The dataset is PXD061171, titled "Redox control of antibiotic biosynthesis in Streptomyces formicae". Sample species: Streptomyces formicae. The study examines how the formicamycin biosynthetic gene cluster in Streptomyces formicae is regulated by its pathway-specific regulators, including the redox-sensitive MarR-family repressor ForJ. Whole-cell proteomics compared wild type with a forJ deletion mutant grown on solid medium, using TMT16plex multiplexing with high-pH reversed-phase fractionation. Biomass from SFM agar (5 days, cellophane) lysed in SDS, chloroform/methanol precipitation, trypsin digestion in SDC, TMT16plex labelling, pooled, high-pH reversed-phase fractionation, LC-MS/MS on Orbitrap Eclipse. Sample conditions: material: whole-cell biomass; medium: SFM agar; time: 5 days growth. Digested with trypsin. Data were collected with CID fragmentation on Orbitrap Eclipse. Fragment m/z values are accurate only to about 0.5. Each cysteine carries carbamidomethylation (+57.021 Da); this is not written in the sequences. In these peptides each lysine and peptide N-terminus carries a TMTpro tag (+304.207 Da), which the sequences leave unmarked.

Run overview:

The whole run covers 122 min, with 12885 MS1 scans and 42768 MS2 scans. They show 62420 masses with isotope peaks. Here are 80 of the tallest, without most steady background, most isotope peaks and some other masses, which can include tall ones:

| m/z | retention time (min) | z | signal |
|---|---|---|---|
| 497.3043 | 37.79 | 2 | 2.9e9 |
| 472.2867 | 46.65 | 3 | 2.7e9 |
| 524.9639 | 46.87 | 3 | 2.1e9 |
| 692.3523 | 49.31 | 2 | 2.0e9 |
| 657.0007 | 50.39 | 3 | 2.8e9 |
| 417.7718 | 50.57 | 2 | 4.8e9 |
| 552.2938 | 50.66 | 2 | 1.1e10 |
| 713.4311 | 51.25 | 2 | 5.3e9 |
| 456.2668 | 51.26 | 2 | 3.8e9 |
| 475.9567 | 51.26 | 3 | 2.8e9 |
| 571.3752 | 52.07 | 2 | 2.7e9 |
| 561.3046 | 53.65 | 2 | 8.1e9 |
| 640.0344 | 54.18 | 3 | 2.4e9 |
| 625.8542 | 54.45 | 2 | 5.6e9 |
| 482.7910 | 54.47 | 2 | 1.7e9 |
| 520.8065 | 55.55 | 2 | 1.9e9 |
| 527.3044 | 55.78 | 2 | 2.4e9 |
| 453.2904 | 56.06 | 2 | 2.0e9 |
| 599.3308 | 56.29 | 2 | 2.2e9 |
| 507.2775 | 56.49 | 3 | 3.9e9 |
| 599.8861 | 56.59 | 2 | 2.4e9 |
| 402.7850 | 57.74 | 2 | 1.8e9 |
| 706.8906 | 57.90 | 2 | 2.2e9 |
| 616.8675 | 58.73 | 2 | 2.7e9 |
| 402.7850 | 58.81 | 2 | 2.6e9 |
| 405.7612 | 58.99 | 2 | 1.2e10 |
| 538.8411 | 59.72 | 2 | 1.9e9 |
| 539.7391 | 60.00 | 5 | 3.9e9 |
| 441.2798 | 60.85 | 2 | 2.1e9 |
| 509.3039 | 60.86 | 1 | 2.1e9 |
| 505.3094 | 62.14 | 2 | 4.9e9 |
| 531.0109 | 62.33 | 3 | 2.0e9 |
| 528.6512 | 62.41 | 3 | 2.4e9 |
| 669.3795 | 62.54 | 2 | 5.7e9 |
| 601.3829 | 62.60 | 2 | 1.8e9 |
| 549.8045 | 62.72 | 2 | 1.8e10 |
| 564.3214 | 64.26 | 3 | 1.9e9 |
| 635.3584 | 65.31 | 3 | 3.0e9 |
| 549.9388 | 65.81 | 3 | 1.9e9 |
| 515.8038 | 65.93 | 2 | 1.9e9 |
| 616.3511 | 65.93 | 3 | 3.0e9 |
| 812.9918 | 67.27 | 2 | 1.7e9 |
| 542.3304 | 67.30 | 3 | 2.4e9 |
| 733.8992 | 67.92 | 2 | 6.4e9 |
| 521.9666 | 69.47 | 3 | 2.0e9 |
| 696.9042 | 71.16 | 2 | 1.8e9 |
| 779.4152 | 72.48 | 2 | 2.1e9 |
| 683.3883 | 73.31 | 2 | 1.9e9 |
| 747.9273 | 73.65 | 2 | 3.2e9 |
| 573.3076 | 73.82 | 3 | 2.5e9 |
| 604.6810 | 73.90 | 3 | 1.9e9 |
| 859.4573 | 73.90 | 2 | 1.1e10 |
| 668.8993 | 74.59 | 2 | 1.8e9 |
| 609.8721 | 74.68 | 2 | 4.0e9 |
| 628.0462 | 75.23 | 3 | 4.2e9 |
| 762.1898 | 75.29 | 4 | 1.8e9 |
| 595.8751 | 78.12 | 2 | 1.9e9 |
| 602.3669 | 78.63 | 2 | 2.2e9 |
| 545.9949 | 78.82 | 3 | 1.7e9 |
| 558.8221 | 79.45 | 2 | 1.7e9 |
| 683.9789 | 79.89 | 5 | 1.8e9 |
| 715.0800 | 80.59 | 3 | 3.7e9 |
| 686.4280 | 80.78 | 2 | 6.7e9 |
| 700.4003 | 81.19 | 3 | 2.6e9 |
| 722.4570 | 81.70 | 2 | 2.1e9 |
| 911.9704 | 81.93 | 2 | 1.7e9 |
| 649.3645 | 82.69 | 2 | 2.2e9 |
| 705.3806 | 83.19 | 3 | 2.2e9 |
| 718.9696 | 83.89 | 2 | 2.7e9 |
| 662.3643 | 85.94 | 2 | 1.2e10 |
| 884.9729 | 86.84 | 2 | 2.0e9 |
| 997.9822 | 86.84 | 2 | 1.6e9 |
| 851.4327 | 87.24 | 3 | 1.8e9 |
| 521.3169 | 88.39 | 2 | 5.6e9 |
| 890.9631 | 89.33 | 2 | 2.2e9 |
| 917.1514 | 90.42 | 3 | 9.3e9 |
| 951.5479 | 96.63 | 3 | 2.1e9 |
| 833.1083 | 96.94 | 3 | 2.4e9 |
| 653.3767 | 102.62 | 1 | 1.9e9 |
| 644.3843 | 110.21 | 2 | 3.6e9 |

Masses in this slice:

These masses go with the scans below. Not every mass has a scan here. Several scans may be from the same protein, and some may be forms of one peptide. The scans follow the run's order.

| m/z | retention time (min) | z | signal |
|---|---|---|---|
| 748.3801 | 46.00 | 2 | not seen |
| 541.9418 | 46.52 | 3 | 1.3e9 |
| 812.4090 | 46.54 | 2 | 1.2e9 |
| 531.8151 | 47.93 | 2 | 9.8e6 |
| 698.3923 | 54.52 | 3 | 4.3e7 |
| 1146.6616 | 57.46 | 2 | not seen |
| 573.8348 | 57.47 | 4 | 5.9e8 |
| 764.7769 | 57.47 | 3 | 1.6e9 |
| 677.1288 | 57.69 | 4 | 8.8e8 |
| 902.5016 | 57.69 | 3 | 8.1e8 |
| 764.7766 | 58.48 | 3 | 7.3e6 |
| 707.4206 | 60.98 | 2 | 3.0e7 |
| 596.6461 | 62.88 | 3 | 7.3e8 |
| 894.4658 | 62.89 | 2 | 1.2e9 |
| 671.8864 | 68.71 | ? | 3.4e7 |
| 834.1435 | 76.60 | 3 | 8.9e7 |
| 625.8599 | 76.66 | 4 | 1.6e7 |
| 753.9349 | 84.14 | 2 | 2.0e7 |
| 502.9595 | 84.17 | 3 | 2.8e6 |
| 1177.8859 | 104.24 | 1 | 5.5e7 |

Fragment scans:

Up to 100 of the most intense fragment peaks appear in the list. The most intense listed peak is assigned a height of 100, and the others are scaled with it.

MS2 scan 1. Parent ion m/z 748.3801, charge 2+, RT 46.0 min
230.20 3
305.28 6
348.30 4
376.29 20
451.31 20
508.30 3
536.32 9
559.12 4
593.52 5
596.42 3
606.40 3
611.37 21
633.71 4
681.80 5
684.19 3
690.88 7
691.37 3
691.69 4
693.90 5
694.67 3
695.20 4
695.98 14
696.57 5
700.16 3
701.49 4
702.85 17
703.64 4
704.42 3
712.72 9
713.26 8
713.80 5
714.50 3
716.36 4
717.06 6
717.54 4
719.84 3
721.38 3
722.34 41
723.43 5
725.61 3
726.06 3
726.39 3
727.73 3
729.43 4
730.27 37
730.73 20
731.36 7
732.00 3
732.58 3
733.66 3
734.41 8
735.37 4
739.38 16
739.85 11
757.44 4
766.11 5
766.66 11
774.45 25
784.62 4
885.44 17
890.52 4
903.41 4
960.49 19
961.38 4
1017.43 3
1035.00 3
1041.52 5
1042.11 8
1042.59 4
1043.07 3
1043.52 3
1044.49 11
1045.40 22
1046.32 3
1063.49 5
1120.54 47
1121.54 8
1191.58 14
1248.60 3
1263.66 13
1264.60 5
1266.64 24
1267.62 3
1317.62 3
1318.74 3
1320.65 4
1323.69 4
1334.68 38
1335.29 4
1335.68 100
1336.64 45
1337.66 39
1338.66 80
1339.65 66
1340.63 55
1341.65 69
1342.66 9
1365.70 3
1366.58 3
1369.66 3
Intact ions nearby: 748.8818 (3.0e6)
Peak annotations: 1120.54 y6 | 722.34 b4 | 774.45 y3 | 1045.40 b6 | 611.37 y2 | 376.29 b1 | 451.31 y1 | 960.49 y5 | 885.44 b5 | 739.38 precursor-H2O^2 | 536.32 b2 | 1121.54 y6 M+1 | 723.43 b4 M+1 | 903.41 y4 | 348.30 a1 | 757.44 y3-NH3 | 961.38 y5 M+1 | 508.30 a2 | 1046.32 b6 M+1 | 1017.43 a6
Possible identities:
  ACGEYCK - confident, 99%
From: Dipeptide-binding ABC transporter, periplasmic substrate-binding component (KY5_5211, A0A291QEU3)

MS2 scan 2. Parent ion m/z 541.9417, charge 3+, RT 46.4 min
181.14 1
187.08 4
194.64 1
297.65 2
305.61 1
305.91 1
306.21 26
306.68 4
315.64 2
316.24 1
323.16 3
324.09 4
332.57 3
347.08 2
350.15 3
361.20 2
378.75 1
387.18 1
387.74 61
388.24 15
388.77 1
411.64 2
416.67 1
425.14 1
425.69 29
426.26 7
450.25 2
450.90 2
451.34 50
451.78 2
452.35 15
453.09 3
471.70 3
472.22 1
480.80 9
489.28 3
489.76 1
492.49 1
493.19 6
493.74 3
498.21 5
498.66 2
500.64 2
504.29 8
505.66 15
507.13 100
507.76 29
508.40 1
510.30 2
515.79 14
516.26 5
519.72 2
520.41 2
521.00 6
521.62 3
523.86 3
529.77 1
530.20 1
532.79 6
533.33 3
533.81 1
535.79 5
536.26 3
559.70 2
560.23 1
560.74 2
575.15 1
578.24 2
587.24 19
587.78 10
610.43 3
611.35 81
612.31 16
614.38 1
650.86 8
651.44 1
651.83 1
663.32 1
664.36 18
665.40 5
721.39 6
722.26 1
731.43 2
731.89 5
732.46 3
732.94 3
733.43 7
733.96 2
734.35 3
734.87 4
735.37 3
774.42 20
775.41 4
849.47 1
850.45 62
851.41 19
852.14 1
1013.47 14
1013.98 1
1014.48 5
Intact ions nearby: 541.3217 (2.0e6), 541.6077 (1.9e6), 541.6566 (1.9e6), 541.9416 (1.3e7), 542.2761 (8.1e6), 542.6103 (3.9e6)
Relative to scan 1, this peptide measures about 128.06 Da heavier. Recurring here: scan 1's y1, y2 and y3. Moved by the same mass: that scan's b1 to 504.29 (b3 here), b2 to 664.36 (b4 here), b4 to 850.45 (b6 here), b5 to 1013.47 (b7 here).
Peak annotations: 507.13 b7^2 | 611.35 y2 | 850.45 b6 | 387.74 y3^2 | 451.34 y1 | 425.69 b6^2 | 306.21 y2^2 | 774.42 y3 | 587.24 b8^2 or y7-H2O^2 | 851.41 b6 M+1 | 664.36 b4 | 612.31 y2 M+1 | 1013.47 b7 | 480.80 y5^2 | 504.29 b3 | 721.39 b5 | 665.40 b4 M+1 | 775.41 y3 M+1 | 560.74 y6^2 | 361.20 b5^2 | 722.26 b5 M+1
Possible identities:
  AGACGEYCK - confident, 99%
From: Dipeptide-binding ABC transporter, periplasmic substrate-binding component (KY5_5211, A0A291QEU3)

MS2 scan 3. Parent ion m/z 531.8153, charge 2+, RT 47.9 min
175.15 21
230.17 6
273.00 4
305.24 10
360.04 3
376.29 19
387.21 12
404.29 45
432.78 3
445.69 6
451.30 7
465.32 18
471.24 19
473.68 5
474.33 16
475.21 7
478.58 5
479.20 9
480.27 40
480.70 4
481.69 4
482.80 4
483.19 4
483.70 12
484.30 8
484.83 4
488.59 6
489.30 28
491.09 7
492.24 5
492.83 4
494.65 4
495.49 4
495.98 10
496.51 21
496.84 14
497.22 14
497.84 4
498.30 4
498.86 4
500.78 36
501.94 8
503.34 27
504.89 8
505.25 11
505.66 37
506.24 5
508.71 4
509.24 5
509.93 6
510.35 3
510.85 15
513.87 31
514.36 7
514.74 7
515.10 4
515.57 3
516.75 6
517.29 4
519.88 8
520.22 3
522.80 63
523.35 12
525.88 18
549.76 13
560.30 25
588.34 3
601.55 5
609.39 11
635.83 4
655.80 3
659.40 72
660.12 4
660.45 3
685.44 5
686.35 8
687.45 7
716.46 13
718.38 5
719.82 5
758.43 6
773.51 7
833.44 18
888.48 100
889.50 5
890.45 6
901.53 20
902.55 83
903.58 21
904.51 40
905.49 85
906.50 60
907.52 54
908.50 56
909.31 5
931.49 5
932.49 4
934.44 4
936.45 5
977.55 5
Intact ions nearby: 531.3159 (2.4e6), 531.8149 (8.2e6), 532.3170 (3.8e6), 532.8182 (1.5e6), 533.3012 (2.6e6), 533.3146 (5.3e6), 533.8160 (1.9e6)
Peak annotations: 888.48 b7 | 659.40 y7 | 522.80 precursor-H2O^2 | 404.29 b1 or y4 | 503.34 b2 or y5 | 560.30 y6 or b3 | 175.15 y1 | 376.29 a1 | 716.46 b5 | 387.21 y4-NH3 | 773.51 b6 | 889.50 b7 M+1
Possible identities:
  VVGVGGDR - confident, 99%
From: Signal peptidase I (KY5_5783, A0A291QGH2)

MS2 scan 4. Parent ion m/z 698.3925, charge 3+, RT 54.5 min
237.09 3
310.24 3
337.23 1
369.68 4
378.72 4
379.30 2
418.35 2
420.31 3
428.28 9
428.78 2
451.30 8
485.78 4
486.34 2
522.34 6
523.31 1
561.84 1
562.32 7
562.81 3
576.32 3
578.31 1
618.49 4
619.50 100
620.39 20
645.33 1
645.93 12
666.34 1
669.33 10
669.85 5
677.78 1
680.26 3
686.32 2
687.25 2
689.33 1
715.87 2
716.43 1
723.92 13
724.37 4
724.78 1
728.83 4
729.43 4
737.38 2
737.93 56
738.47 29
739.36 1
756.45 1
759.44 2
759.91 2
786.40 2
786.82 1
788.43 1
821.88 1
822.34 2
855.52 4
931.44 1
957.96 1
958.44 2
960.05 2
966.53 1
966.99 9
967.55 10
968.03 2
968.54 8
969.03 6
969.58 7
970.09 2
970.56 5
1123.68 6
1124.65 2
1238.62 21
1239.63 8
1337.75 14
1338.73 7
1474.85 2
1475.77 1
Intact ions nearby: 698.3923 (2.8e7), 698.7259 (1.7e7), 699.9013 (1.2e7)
Peak annotations: 619.50 y3 | 737.93 b10^2 | 1238.62 b8 | 620.39 y3 M+1 | 1337.75 b9 | 669.33 b9^2 | 428.28 y5^2 | 1239.63 b8 M+1 | 451.30 y1 | 562.32 b7^2 | 1338.73 b9 M+1 | 522.34 y2 | 1123.68 b7 | 378.72 y4^2 | 485.78 y6^2 | 855.52 y5 | 728.83 b10-H2O^2 | 576.32 b2 | 310.24 y3^2 | 759.44 y11^2 | 1474.85 b10 | 1124.65 b7 M+1 | 1475.77 b10 M+1 | 523.31 y2 M+1
Possible identities:
  RDIVGYDDVHPAK - confident, 99%
From: Dipeptide-binding ABC transporter, periplasmic substrate-binding component (KY5_5211, A0A291QEU3)

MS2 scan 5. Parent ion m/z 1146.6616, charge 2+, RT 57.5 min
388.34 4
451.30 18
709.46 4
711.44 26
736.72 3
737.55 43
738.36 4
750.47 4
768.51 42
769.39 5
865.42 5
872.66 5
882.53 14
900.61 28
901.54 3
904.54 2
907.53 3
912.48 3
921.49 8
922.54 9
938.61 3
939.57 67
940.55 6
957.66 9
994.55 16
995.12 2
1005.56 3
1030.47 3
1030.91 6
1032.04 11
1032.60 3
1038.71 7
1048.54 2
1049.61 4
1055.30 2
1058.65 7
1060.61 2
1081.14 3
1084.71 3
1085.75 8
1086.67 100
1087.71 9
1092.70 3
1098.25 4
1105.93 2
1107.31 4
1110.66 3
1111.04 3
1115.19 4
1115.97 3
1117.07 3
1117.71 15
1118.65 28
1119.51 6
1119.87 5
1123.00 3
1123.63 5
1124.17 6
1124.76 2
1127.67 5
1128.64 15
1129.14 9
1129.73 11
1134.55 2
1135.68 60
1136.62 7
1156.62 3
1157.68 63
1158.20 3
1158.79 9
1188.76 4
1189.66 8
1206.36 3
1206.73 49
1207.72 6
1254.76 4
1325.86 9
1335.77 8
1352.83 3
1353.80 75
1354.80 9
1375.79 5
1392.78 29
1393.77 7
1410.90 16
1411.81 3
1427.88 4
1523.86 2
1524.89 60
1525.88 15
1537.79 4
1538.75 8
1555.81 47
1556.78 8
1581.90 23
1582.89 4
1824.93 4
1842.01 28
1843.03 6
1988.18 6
Peak annotations: 1086.67 b4 | 1353.80 b7 | 939.57 y6 | 1157.68 b5 | 1135.68 y8 | 1524.89 b9 | 1206.73 y9 | 1555.81 y12 | 737.55 b1 | 768.51 y4 | 1392.78 y11 | 900.61 b2 | 1842.01 b12 | 1118.65 y8-NH3 | 711.44 y3 | 1581.90 b10 | 451.30 y1 | 1410.90 b8 | 1117.71 y8-H2O | 1525.88 b9 M+1 | 882.53 y5 | 1354.80 b7 M+1 | 1087.71 b4 M+1 | 1325.86 a7 | 957.66 b3 | 922.54 y6-NH3 | 1538.75 y12-NH3 | 1189.66 y9-NH3 | 1556.78 y12 M+1 | 1058.65 a4 | 1136.62 y8 M+1 | 1038.71 y7 | 1207.72 y9 M+1 | 1119.51 y8-NH3 M+1 | 1843.03 b12 M+1 | 1375.79 y11-NH3 | 865.42 y5-NH3 | 769.39 y4 M+1 | 872.66 a2 | 709.46 a1 | 750.47 y4-H2O | 1537.79 y12-H2O | 1582.89 b10 M+1 | 1254.76 b6 | 738.36 b1 M+1 | 1824.93 b12-NH3 | 1411.81 b8 M+1 | 901.54 b2 M+1
Possible identities:
  KYGEAPVGNGPYK - confident, 99%
From: Dipeptide-binding ABC transporter, periplasmic substrate-binding component (KY5_5211, A0A291QEU3)

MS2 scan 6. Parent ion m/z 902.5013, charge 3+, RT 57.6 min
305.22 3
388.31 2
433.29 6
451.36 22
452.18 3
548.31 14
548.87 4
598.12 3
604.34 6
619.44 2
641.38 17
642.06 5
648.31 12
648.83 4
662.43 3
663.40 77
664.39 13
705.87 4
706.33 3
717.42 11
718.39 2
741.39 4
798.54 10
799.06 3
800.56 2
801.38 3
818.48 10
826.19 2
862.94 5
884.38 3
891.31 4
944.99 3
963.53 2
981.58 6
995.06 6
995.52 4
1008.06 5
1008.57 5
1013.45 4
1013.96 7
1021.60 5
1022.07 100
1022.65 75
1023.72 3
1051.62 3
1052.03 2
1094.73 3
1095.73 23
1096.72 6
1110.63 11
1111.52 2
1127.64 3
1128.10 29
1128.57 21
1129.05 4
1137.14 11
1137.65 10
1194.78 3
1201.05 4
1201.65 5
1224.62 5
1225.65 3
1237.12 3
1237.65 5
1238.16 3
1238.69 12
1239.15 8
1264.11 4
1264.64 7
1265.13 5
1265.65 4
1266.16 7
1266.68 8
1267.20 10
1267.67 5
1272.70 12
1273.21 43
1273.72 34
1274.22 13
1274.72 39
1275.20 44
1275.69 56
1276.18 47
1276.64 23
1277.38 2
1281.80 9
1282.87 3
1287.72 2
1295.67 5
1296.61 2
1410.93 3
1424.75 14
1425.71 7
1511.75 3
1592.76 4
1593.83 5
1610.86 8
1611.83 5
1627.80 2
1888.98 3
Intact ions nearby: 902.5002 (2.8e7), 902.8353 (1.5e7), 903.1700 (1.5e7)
Peak annotations: 1022.07 b13^2 | 663.40 y3 | 1128.10 b15^2 or y15-H2O^2 | 1095.73 y4 | 451.36 y1 | 641.38 y6^2 | 1424.75 b10 | 548.31 y2-H2O or y4^2 | 664.39 y3 M+1 | 648.31 b9^2 | 1137.14 y15^2 | 717.42 b4 | 1110.63 b7 | 798.54 y9^2 | 818.48 b5 | 1281.80 y6 | 1610.86 b12 | 1425.71 b10 M+1 | 981.58 b6 | 1096.72 y4 M+1 | 995.06 y12^2 | 604.34 b3 | 433.29 b1 | 862.94 y10^2 | 1295.67 b9 | 1224.62 b8 | 1611.83 b12 M+1 | 1593.83 b12-NH3 | 741.39 y8^2 | 1194.78 y5 | 1282.87 y6 M+1 | 1511.75 b11 | 452.18 y1 M+1 | 1225.65 b8 M+1 | 1051.62 y13^2 | 1410.93 y7 | 1111.52 b7 M+1 | 800.56 b5-H2O | 1296.61 b9 M+1 | 963.53 b6-H2O | 718.39 b4 M+1
Possible identities:
  QGNITYENAESVKPDK - confident, 99%
From: Dipeptide-binding ABC transporter, periplasmic substrate-binding component (KY5_5211, A0A291QEU3)

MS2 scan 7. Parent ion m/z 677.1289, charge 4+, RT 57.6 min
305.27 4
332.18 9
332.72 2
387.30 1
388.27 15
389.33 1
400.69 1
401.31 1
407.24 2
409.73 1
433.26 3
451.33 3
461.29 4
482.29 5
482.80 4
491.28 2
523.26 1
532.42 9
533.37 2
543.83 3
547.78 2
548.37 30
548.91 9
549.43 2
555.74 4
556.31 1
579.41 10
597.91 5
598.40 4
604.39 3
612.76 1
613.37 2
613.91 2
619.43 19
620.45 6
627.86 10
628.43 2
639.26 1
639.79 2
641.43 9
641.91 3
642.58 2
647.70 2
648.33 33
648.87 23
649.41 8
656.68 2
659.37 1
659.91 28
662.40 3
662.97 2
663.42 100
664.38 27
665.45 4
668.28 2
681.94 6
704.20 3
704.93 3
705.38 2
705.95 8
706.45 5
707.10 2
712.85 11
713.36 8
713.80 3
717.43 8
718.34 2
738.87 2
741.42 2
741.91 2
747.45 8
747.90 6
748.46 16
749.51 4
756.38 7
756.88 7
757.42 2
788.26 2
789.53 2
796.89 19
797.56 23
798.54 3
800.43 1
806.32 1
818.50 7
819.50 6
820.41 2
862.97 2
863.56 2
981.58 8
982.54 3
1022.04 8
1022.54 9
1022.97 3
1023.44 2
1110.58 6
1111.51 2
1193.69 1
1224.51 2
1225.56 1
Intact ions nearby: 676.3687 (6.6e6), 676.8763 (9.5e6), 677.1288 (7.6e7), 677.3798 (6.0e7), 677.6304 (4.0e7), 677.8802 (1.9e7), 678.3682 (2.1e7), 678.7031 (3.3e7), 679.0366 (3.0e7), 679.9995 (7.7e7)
Same neutral mass as scan 6, at another charge and at about the same time. Recurring here: scan 6's b5, b6, b7, b9^2, b13^2, y1, y3 and y6^2.
Peak annotations: 663.42 y3 | 648.33 b9^2 | 548.37 y4^2 or y2-H2O | 664.38 y3 M+1 | 796.89 b12-H2O^2 | 712.85 b10^2 | 1022.54 b13^2 | 332.18 y3^2 | 641.43 y6^2 | 705.95 y7^2 | 717.43 b4 | 981.58 b6 | 818.50 b5 | 756.38 b11^2 | 1110.58 b7 | 597.91 y5^2 | 982.54 b6 M+1 | 451.33 y1 | 604.39 b3 | 433.26 b1 | 718.34 b4 M+1 | 1111.51 b7 M+1
Possible identities:
  QGNITYENAESVKPDK - confident, 99%
From: Dipeptide-binding ABC transporter, periplasmic substrate-binding component (KY5_5211, A0A291QEU3)

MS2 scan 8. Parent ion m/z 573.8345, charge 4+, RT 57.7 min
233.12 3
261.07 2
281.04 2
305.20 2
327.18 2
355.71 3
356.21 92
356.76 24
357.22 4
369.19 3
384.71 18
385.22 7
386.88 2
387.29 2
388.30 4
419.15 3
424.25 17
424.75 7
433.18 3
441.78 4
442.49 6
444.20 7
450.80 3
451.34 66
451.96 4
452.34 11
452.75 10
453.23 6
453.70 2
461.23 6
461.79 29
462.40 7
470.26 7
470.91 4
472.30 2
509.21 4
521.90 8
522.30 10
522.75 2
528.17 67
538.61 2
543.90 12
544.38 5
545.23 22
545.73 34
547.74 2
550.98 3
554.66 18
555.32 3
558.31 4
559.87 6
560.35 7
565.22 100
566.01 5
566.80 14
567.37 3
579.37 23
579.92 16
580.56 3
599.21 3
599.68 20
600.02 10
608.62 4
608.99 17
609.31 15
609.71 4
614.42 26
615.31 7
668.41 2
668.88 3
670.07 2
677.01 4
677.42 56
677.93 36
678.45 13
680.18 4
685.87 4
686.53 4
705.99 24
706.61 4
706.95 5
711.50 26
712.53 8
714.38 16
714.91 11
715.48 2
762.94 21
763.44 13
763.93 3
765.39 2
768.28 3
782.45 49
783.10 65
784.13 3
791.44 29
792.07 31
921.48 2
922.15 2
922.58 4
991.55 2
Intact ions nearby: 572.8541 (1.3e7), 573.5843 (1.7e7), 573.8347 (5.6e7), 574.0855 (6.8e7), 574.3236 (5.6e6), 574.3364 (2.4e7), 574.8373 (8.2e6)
Peak annotations: 356.21 y3^2 | 451.34 y1 | 677.42 b7^2 | 782.45 b10-H2O^2 | 791.44 b10^2 | 614.42 y2 | 711.50 y3 | 705.99 b8^2 | 579.37 b5^2 | 762.94 b9^2 | 384.71 y4^2 | 543.90 b4^2 | 712.53 y3 M+1 | 615.31 y2 M+1
Possible identities:
  KYGEAPVGNGPYK - confident, 99%
From: Dipeptide-binding ABC transporter, periplasmic substrate-binding component (KY5_5211, A0A291QEU3)

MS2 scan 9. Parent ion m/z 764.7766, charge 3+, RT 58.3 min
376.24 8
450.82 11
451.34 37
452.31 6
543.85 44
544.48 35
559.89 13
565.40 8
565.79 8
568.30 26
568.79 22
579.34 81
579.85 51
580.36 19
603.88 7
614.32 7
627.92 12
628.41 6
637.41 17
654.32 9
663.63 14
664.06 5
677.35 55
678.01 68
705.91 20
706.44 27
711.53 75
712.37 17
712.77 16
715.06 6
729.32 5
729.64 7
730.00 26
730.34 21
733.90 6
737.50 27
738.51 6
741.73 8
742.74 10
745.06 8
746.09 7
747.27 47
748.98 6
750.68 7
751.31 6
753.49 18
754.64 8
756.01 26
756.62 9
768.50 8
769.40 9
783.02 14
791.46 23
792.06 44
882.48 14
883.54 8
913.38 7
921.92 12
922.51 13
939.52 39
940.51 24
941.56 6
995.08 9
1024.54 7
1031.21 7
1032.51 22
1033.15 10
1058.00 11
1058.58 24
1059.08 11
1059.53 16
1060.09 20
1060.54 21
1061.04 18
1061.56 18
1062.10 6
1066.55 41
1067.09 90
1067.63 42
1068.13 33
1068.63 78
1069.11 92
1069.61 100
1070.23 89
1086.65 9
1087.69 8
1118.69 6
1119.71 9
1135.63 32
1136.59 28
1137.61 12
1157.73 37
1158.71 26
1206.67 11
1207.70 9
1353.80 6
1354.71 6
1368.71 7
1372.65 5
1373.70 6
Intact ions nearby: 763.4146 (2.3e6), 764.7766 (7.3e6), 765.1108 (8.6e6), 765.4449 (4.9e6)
The same neutral mass as scan 5, at another charge. Shared peaks include that scan's b7, y1, y3, y4, y5, y6, y8 and y9.
Peak annotations: 1069.61 b4-NH3 | 579.34 b5^2 | 1068.63 b4-H2O | 711.53 y3 | 677.35 b7^2 | 543.85 b4^2 | 939.52 y6 | 451.34 y1 | 1157.73 b5 | 1135.63 y8 | 1136.59 y8 M+1 | 737.50 b1 | 568.30 y8^2 | 1158.71 b5 M+1 | 940.51 y6 M+1 | 791.46 b10^2 | 705.91 b8^2 | 712.37 y3 M+1 | 882.48 y5 | 922.51 y6-NH3 | 627.92 b6^2 | 1206.67 y9 | 450.82 b2^2 | 1207.70 y9 M+1 | 1086.65 b4 | 768.50 y4 | 1087.69 b4 M+1 | 603.88 y9^2 | 614.32 y2 | 738.51 b1 M+1 | 452.31 y1 M+1 | 1353.80 b7 | 1354.71 b7 M+1
Possible identities:
  KYGEAPVGNGPYK - confident, 99%
From: Dipeptide-binding ABC transporter, periplasmic substrate-binding component (KY5_5211, A0A291QEU3)

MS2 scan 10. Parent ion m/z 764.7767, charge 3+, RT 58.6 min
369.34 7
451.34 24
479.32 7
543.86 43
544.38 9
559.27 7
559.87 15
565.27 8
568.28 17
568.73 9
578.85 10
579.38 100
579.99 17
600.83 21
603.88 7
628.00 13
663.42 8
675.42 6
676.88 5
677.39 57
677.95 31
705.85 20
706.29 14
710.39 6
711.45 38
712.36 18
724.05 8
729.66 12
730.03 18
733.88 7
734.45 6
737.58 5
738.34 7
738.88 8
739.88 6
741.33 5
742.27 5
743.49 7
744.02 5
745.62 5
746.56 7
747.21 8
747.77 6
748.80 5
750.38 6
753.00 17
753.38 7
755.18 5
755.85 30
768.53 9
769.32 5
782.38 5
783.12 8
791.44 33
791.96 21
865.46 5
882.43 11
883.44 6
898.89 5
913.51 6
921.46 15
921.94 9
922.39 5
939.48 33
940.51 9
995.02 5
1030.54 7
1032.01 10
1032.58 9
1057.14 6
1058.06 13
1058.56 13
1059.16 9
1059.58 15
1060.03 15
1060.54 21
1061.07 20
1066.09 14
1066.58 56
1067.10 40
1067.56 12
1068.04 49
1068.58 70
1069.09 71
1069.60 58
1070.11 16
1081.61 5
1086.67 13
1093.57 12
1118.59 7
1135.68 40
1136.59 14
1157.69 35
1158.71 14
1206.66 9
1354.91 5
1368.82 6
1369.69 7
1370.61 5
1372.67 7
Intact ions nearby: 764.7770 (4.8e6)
Same precursor as scan 9 and at about the same time. Recurring here: scan 9's y3, y4, y5, y6, y8, y8^2, y9 and y9^2.
Peak annotations: 579.38 b5^2 | 677.39 b7^2 | 543.86 b4^2 | 1135.68 y8 | 711.45 y3 | 1157.69 b5 | 939.48 y6 | 791.44 b10^2 | 451.34 y1 | 705.85 b8^2 | 712.36 y3 M+1 | 568.28 y8^2 | 921.46 b12^2 | 1158.71 b5 M+1 | 1136.59 y8 M+1 | 628.00 b6^2 | 1086.67 b4 | 882.43 y5 | 940.51 y6 M+1 | 1206.66 y9 | 768.53 y4 | 369.34 b1^2 | 1118.59 y8-NH3 | 479.32 b3^2 | 603.88 y9^2 | 883.44 y5 M+1 | 737.58 b1 | 865.46 y5-NH3
Possible identities:
  KYGEAPVGNGPYK - confident, 99%
From: Dipeptide-binding ABC transporter, periplasmic substrate-binding component (KY5_5211, A0A291QEU3)

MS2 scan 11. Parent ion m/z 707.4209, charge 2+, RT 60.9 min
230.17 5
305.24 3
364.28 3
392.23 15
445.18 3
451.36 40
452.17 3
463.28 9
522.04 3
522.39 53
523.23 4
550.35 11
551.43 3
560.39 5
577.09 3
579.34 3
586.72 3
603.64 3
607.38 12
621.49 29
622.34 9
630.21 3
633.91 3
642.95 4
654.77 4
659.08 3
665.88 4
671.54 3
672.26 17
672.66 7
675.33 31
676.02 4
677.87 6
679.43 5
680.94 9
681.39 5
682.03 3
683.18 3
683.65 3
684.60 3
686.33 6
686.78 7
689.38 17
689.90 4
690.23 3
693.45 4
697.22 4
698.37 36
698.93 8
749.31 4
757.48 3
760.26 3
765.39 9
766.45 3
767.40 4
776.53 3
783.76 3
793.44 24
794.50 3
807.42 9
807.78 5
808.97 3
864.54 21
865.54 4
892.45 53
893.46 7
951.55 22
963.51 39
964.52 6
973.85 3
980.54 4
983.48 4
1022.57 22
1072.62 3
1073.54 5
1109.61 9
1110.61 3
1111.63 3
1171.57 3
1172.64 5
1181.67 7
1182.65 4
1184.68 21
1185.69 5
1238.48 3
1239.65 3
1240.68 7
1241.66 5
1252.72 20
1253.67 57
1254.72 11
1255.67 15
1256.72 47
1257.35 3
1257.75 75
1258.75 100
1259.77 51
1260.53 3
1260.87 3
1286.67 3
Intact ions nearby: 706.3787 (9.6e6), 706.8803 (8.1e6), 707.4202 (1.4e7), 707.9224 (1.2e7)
Peak annotations: 522.39 y2 | 892.45 b6 | 451.36 y1 | 963.51 b7 | 698.37 precursor-H2O^2 | 621.49 y3 | 793.44 b5 | 1022.57 y7 | 951.55 y6 | 864.54 y5 | 392.23 b1 | 607.38 b4 | 550.35 b3 | 622.34 y3 M+1 | 463.28 b2 | 807.42 y4 | 893.46 b6 M+1 | 964.52 b7 M+1 | 523.23 y2 M+1 | 865.54 y5 M+1 | 794.50 b5 M+1 | 579.34 a4 | 551.43 b3 M+1 | 364.28 a1 | 452.17 y1 M+1
Possible identities:
  SASGWVAK - confident, 99%
From: Dipeptide-binding ABC transporter, periplasmic substrate-binding component (KY5_5211, A0A291QEU3)

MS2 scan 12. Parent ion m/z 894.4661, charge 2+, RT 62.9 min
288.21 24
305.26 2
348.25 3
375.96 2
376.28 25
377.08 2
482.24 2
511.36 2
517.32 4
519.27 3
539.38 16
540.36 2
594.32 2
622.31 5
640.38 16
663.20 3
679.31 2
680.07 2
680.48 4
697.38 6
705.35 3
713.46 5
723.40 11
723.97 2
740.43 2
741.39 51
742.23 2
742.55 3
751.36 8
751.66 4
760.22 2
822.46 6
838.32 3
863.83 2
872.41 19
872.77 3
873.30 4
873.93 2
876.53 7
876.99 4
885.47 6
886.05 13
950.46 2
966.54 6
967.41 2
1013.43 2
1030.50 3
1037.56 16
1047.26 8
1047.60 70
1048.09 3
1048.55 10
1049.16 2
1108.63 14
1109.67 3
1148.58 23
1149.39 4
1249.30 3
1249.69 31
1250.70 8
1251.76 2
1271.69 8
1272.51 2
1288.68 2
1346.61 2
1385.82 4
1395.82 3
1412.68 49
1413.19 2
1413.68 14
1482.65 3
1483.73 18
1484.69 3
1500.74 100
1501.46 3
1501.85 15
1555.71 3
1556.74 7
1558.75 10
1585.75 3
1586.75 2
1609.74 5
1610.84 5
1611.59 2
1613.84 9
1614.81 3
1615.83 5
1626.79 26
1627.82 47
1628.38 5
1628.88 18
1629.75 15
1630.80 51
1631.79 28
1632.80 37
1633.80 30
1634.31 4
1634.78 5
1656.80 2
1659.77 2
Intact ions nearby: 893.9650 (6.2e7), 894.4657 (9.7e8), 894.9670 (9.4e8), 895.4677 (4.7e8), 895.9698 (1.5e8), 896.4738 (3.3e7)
Peak annotations: 1500.74 b11 | 1047.60 y9 | 741.39 b4 | 1412.68 y12 | 1249.69 y11 | 376.28 b1 | 288.21 y2 | 1148.58 y10 | 1483.73 b11-NH3 | 640.38 b3 | 1037.56 b7 | 539.38 b2 | 1108.63 b8 | 723.40 b4-H2O | 1613.84 b12 | 1250.70 y11 M+1 | 1271.69 b9 | 751.36 y6 | 885.47 precursor-H2O^2 | 966.54 b6 | 822.46 y7 | 622.31 b3-H2O | 713.46 a4 | 1385.82 b10 | 680.48 y5 | 1149.39 y10 M+1 | 517.32 y4 | 1030.50 y9-NH3 | 1482.65 b11-H2O | 1614.81 b12 M+1 | 348.25 a1 | 1109.67 b8 M+1 | 1484.69 b11-NH3 M+1 | 511.36 a2 | 540.36 b2 M+1 | 742.23 b4 M+1 | 967.41 b6 M+1 | 950.46 y8 | 1272.51 b9 M+1 | 377.08 b1 M+1
Possible identities:
  AYTTPQAAYNDLR - confident, 99%
From: Dipeptide-binding ABC transporter, periplasmic substrate-binding component (KY5_5211, A0A291QEU3)

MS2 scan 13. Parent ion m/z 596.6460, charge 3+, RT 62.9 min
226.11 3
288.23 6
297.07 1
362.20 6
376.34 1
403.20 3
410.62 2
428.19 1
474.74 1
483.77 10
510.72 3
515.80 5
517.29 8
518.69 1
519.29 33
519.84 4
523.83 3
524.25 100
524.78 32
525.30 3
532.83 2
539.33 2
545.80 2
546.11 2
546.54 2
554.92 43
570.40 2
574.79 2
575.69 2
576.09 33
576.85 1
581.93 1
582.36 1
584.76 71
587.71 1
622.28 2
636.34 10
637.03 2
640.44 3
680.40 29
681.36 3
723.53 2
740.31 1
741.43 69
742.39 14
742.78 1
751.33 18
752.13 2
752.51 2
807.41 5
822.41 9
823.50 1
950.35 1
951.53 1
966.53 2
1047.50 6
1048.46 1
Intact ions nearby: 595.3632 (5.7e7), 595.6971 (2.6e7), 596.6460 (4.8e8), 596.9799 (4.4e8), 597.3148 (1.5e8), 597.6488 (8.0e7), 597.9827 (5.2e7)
Same neutral mass as scan 12, at another charge and at about the same time. The peaks in common include that scan's b3, b4, b6, y2, y4, y5, y7 and y9.
Peak annotations: 524.25 y9^2 | 741.43 b4 | 554.92 b8^2 | 519.29 b7^2 | 680.40 y5 | 751.33 y6 or b11^2 | 742.39 b4 M+1 | 483.77 b6^2 | 636.34 b9^2 | 822.41 y7 | 517.29 y4 | 288.23 y2 | 1047.50 y9 | 807.41 b12^2 | 403.20 y3 | 640.44 b3 | 681.36 y5 M+1 | 966.53 b6 | 574.79 y10^2 | 545.80 b8-H2O^2 | 539.33 b2 | 823.50 y7 M+1 | 1048.46 y9 M+1
Possible identities:
  AYTTPQAAYNDLR - confident, 99%
From: Dipeptide-binding ABC transporter, periplasmic substrate-binding component (KY5_5211, A0A291QEU3)

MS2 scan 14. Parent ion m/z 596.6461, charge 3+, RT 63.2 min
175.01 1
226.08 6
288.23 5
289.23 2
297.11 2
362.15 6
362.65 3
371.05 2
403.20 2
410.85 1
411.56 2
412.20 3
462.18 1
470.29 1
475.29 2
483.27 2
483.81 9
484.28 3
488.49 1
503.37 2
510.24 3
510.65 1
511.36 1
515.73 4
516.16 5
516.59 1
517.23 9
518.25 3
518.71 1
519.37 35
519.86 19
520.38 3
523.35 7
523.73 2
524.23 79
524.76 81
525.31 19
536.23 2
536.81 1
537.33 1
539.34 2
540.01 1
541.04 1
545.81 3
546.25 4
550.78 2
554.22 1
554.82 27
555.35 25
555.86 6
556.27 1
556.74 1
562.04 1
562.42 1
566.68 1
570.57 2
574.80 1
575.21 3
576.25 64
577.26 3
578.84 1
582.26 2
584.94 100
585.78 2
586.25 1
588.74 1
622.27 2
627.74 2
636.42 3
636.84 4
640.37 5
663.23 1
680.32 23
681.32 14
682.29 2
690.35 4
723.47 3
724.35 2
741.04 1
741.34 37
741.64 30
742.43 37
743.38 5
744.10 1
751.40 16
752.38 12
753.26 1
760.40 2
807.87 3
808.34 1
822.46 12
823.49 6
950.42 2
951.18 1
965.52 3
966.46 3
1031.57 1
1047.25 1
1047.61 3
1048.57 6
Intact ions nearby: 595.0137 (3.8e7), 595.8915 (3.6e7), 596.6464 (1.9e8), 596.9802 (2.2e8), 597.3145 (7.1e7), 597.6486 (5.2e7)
Same precursor as scan 13 and at about the same time. Shared peaks include that scan's b7^2, b8^2, b9^2, y2, y4, y5, y7 and y9.
Peak annotations: 524.76 y9^2 | 741.34 b4 | 519.37 b7^2 | 554.82 b8^2 | 680.32 y5 | 751.40 y6 | 822.46 y7 | 483.81 b6^2 | 517.23 y4 | 823.49 y7 M+1 | 288.23 y2 | 640.37 b3 | 1047.61 y9 | 545.81 b8-H2O^2 | 518.25 y4 M+1 | 636.42 b9^2 | 723.47 b4-H2O | 510.24 b7-H2O^2 | 622.27 b3-H2O | 724.35 b4-H2O M+1
Possible identities:
  AYTTPQAAYNDLR - confident, 99%
From: Dipeptide-binding ABC transporter, periplasmic substrate-binding component (KY5_5211, A0A291QEU3)

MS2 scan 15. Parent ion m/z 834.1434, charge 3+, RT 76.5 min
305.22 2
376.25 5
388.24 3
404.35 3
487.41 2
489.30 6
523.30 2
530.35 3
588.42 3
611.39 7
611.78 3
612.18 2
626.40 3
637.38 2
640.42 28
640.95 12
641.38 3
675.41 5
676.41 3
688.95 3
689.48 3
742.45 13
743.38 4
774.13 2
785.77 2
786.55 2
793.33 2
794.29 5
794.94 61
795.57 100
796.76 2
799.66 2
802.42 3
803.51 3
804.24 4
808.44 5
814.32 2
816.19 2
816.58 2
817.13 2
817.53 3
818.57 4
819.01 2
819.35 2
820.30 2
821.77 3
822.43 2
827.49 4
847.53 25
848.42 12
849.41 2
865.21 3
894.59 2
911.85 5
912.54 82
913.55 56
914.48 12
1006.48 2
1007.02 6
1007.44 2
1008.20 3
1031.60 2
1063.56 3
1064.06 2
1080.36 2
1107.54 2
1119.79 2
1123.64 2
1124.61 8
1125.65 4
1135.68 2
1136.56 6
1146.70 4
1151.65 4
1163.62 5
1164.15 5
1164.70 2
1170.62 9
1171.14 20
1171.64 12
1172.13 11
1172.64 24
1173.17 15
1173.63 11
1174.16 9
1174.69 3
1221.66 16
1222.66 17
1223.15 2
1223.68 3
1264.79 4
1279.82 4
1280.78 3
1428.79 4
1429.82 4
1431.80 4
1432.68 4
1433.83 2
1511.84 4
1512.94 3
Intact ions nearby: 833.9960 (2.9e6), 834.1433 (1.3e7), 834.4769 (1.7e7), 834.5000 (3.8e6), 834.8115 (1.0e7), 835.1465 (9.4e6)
Peak annotations: 912.54 y8 | 794.94 b9^2 | 640.42 b6^2 | 847.53 b5 | 1221.66 y11 | 848.42 b5 M+1 | 1124.61 y10 | 611.39 y11^2 | 489.30 b2 | 675.41 b3 | 376.25 b1 | 1163.62 b16^2 | 827.49 y12^2 | 1279.82 b6 | 1125.65 y10 M+1 | 1280.78 b6 M+1 | 676.41 b3 M+1 | 688.95 b7^2
Possible identities:
  ALWGDKPPDPTQVAQIR - confident, 99%
From: Oligopeptide transport system permease protein OppB (KY5_5212, A0A291QEK2)

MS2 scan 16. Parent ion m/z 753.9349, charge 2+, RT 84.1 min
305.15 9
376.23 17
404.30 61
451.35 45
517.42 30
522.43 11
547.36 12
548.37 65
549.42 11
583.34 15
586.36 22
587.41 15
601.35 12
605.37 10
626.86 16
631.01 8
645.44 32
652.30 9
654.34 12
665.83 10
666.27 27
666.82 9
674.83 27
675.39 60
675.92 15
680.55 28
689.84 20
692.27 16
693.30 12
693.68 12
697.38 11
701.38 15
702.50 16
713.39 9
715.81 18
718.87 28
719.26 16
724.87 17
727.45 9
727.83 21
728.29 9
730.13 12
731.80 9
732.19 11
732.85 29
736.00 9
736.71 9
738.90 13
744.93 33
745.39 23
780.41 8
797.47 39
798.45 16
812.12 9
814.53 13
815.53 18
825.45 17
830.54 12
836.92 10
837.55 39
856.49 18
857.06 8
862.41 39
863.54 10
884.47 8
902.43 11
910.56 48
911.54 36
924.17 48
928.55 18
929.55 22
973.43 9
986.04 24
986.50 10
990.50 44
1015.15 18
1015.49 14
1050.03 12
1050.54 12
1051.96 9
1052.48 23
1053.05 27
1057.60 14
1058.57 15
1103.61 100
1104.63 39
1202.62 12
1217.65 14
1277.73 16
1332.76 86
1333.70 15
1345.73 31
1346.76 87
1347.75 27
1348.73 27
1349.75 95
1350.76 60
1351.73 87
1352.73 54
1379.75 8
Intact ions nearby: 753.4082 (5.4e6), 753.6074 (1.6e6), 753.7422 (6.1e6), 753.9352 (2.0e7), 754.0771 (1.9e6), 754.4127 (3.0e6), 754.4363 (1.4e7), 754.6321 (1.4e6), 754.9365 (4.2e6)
Peak annotations: 1103.61 y10 | 1332.76 b10 | 404.30 b1 | 990.50 y9 | 862.41 y8 | 744.93 precursor-H2O^2 | 645.44 b3 | 517.42 b2 | 815.53 b5 | 376.23 a1 | 702.50 b4 | 692.27 y6 | 1333.70 b10 M+1 | 1217.65 b9 | 863.54 y8 M+1 | 605.37 y5
Possible identities:
  VIQGLSMAIDR - confident, 99%
From: Dipeptide-binding ABC transporter, periplasmic substrate-binding component (KY5_5211, A0A291QEU3)

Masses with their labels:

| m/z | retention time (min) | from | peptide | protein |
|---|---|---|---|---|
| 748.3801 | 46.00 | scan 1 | ACGEYCK | Dipeptide-binding ABC transporter, periplasmic substrate-binding component (A0A291QEU3) |
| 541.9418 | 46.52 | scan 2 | AGACGEYCK | Dipeptide-binding ABC transporter, periplasmic substrate-binding component (A0A291QEU3) |
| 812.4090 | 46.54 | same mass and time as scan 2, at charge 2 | AGACGEYCK | Dipeptide-binding ABC transporter, periplasmic substrate-binding component (A0A291QEU3) |
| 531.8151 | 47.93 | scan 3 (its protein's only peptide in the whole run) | VVGVGGDR | Signal peptidase I (A0A291QGH2) (rests on one peptide) |
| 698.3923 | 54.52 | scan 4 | RDIVGYDDVHPAK | Dipeptide-binding ABC transporter, periplasmic substrate-binding component (A0A291QEU3) |
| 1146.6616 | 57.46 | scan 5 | KYGEAPVGNGPYK | Dipeptide-binding ABC transporter, periplasmic substrate-binding component (A0A291QEU3) |
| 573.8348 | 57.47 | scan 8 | KYGEAPVGNGPYK | Dipeptide-binding ABC transporter, periplasmic substrate-binding component (A0A291QEU3) |
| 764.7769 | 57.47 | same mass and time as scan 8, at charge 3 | KYGEAPVGNGPYK | Dipeptide-binding ABC transporter, periplasmic substrate-binding component (A0A291QEU3) |
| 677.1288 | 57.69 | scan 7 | QGNITYENAESVKPDK | Dipeptide-binding ABC transporter, periplasmic substrate-binding component (A0A291QEU3) |
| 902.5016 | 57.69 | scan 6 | QGNITYENAESVKPDK | Dipeptide-binding ABC transporter, periplasmic substrate-binding component (A0A291QEU3) |
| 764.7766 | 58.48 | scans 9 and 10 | KYGEAPVGNGPYK | Dipeptide-binding ABC transporter, periplasmic substrate-binding component (A0A291QEU3) |
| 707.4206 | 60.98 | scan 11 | SASGWVAK | Dipeptide-binding ABC transporter, periplasmic substrate-binding component (A0A291QEU3) |
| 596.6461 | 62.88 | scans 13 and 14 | AYTTPQAAYNDLR | Dipeptide-binding ABC transporter, periplasmic substrate-binding component (A0A291QEU3) |
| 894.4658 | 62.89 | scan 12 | AYTTPQAAYNDLR | Dipeptide-binding ABC transporter, periplasmic substrate-binding component (A0A291QEU3) |
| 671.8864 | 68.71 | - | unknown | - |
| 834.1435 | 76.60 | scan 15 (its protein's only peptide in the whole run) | ALWGDKPPDPTQVAQIR | Oligopeptide transport system permease protein OppB (A0A291QEK2) (rests on one peptide) |
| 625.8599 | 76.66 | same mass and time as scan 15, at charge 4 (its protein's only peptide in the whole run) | ALWGDKPPDPTQVAQIR | Oligopeptide transport system permease protein OppB (A0A291QEK2) (rests on one peptide) |
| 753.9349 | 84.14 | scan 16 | VIQGLSMAIDR | Dipeptide-binding ABC transporter, periplasmic substrate-binding component (A0A291QEU3) |
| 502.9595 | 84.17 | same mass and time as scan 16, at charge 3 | VIQGLSMAIDR | Dipeptide-binding ABC transporter, periplasmic substrate-binding component (A0A291QEU3) |
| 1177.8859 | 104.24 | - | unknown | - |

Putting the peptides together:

- Scans 1, 2, 4, 5, 6, 7, 8, 9, 10, 11, 12, 13, 14 and 16: 8 peptides of Dipeptide-binding ABC transporter, periplasmic substrate-binding component (KY5_5211, A0A291QEU3). These scans cover residues 80-95, 142-154, 206-218, 251-263, 316-326, 340-347 and 354-362 of its 541 residues.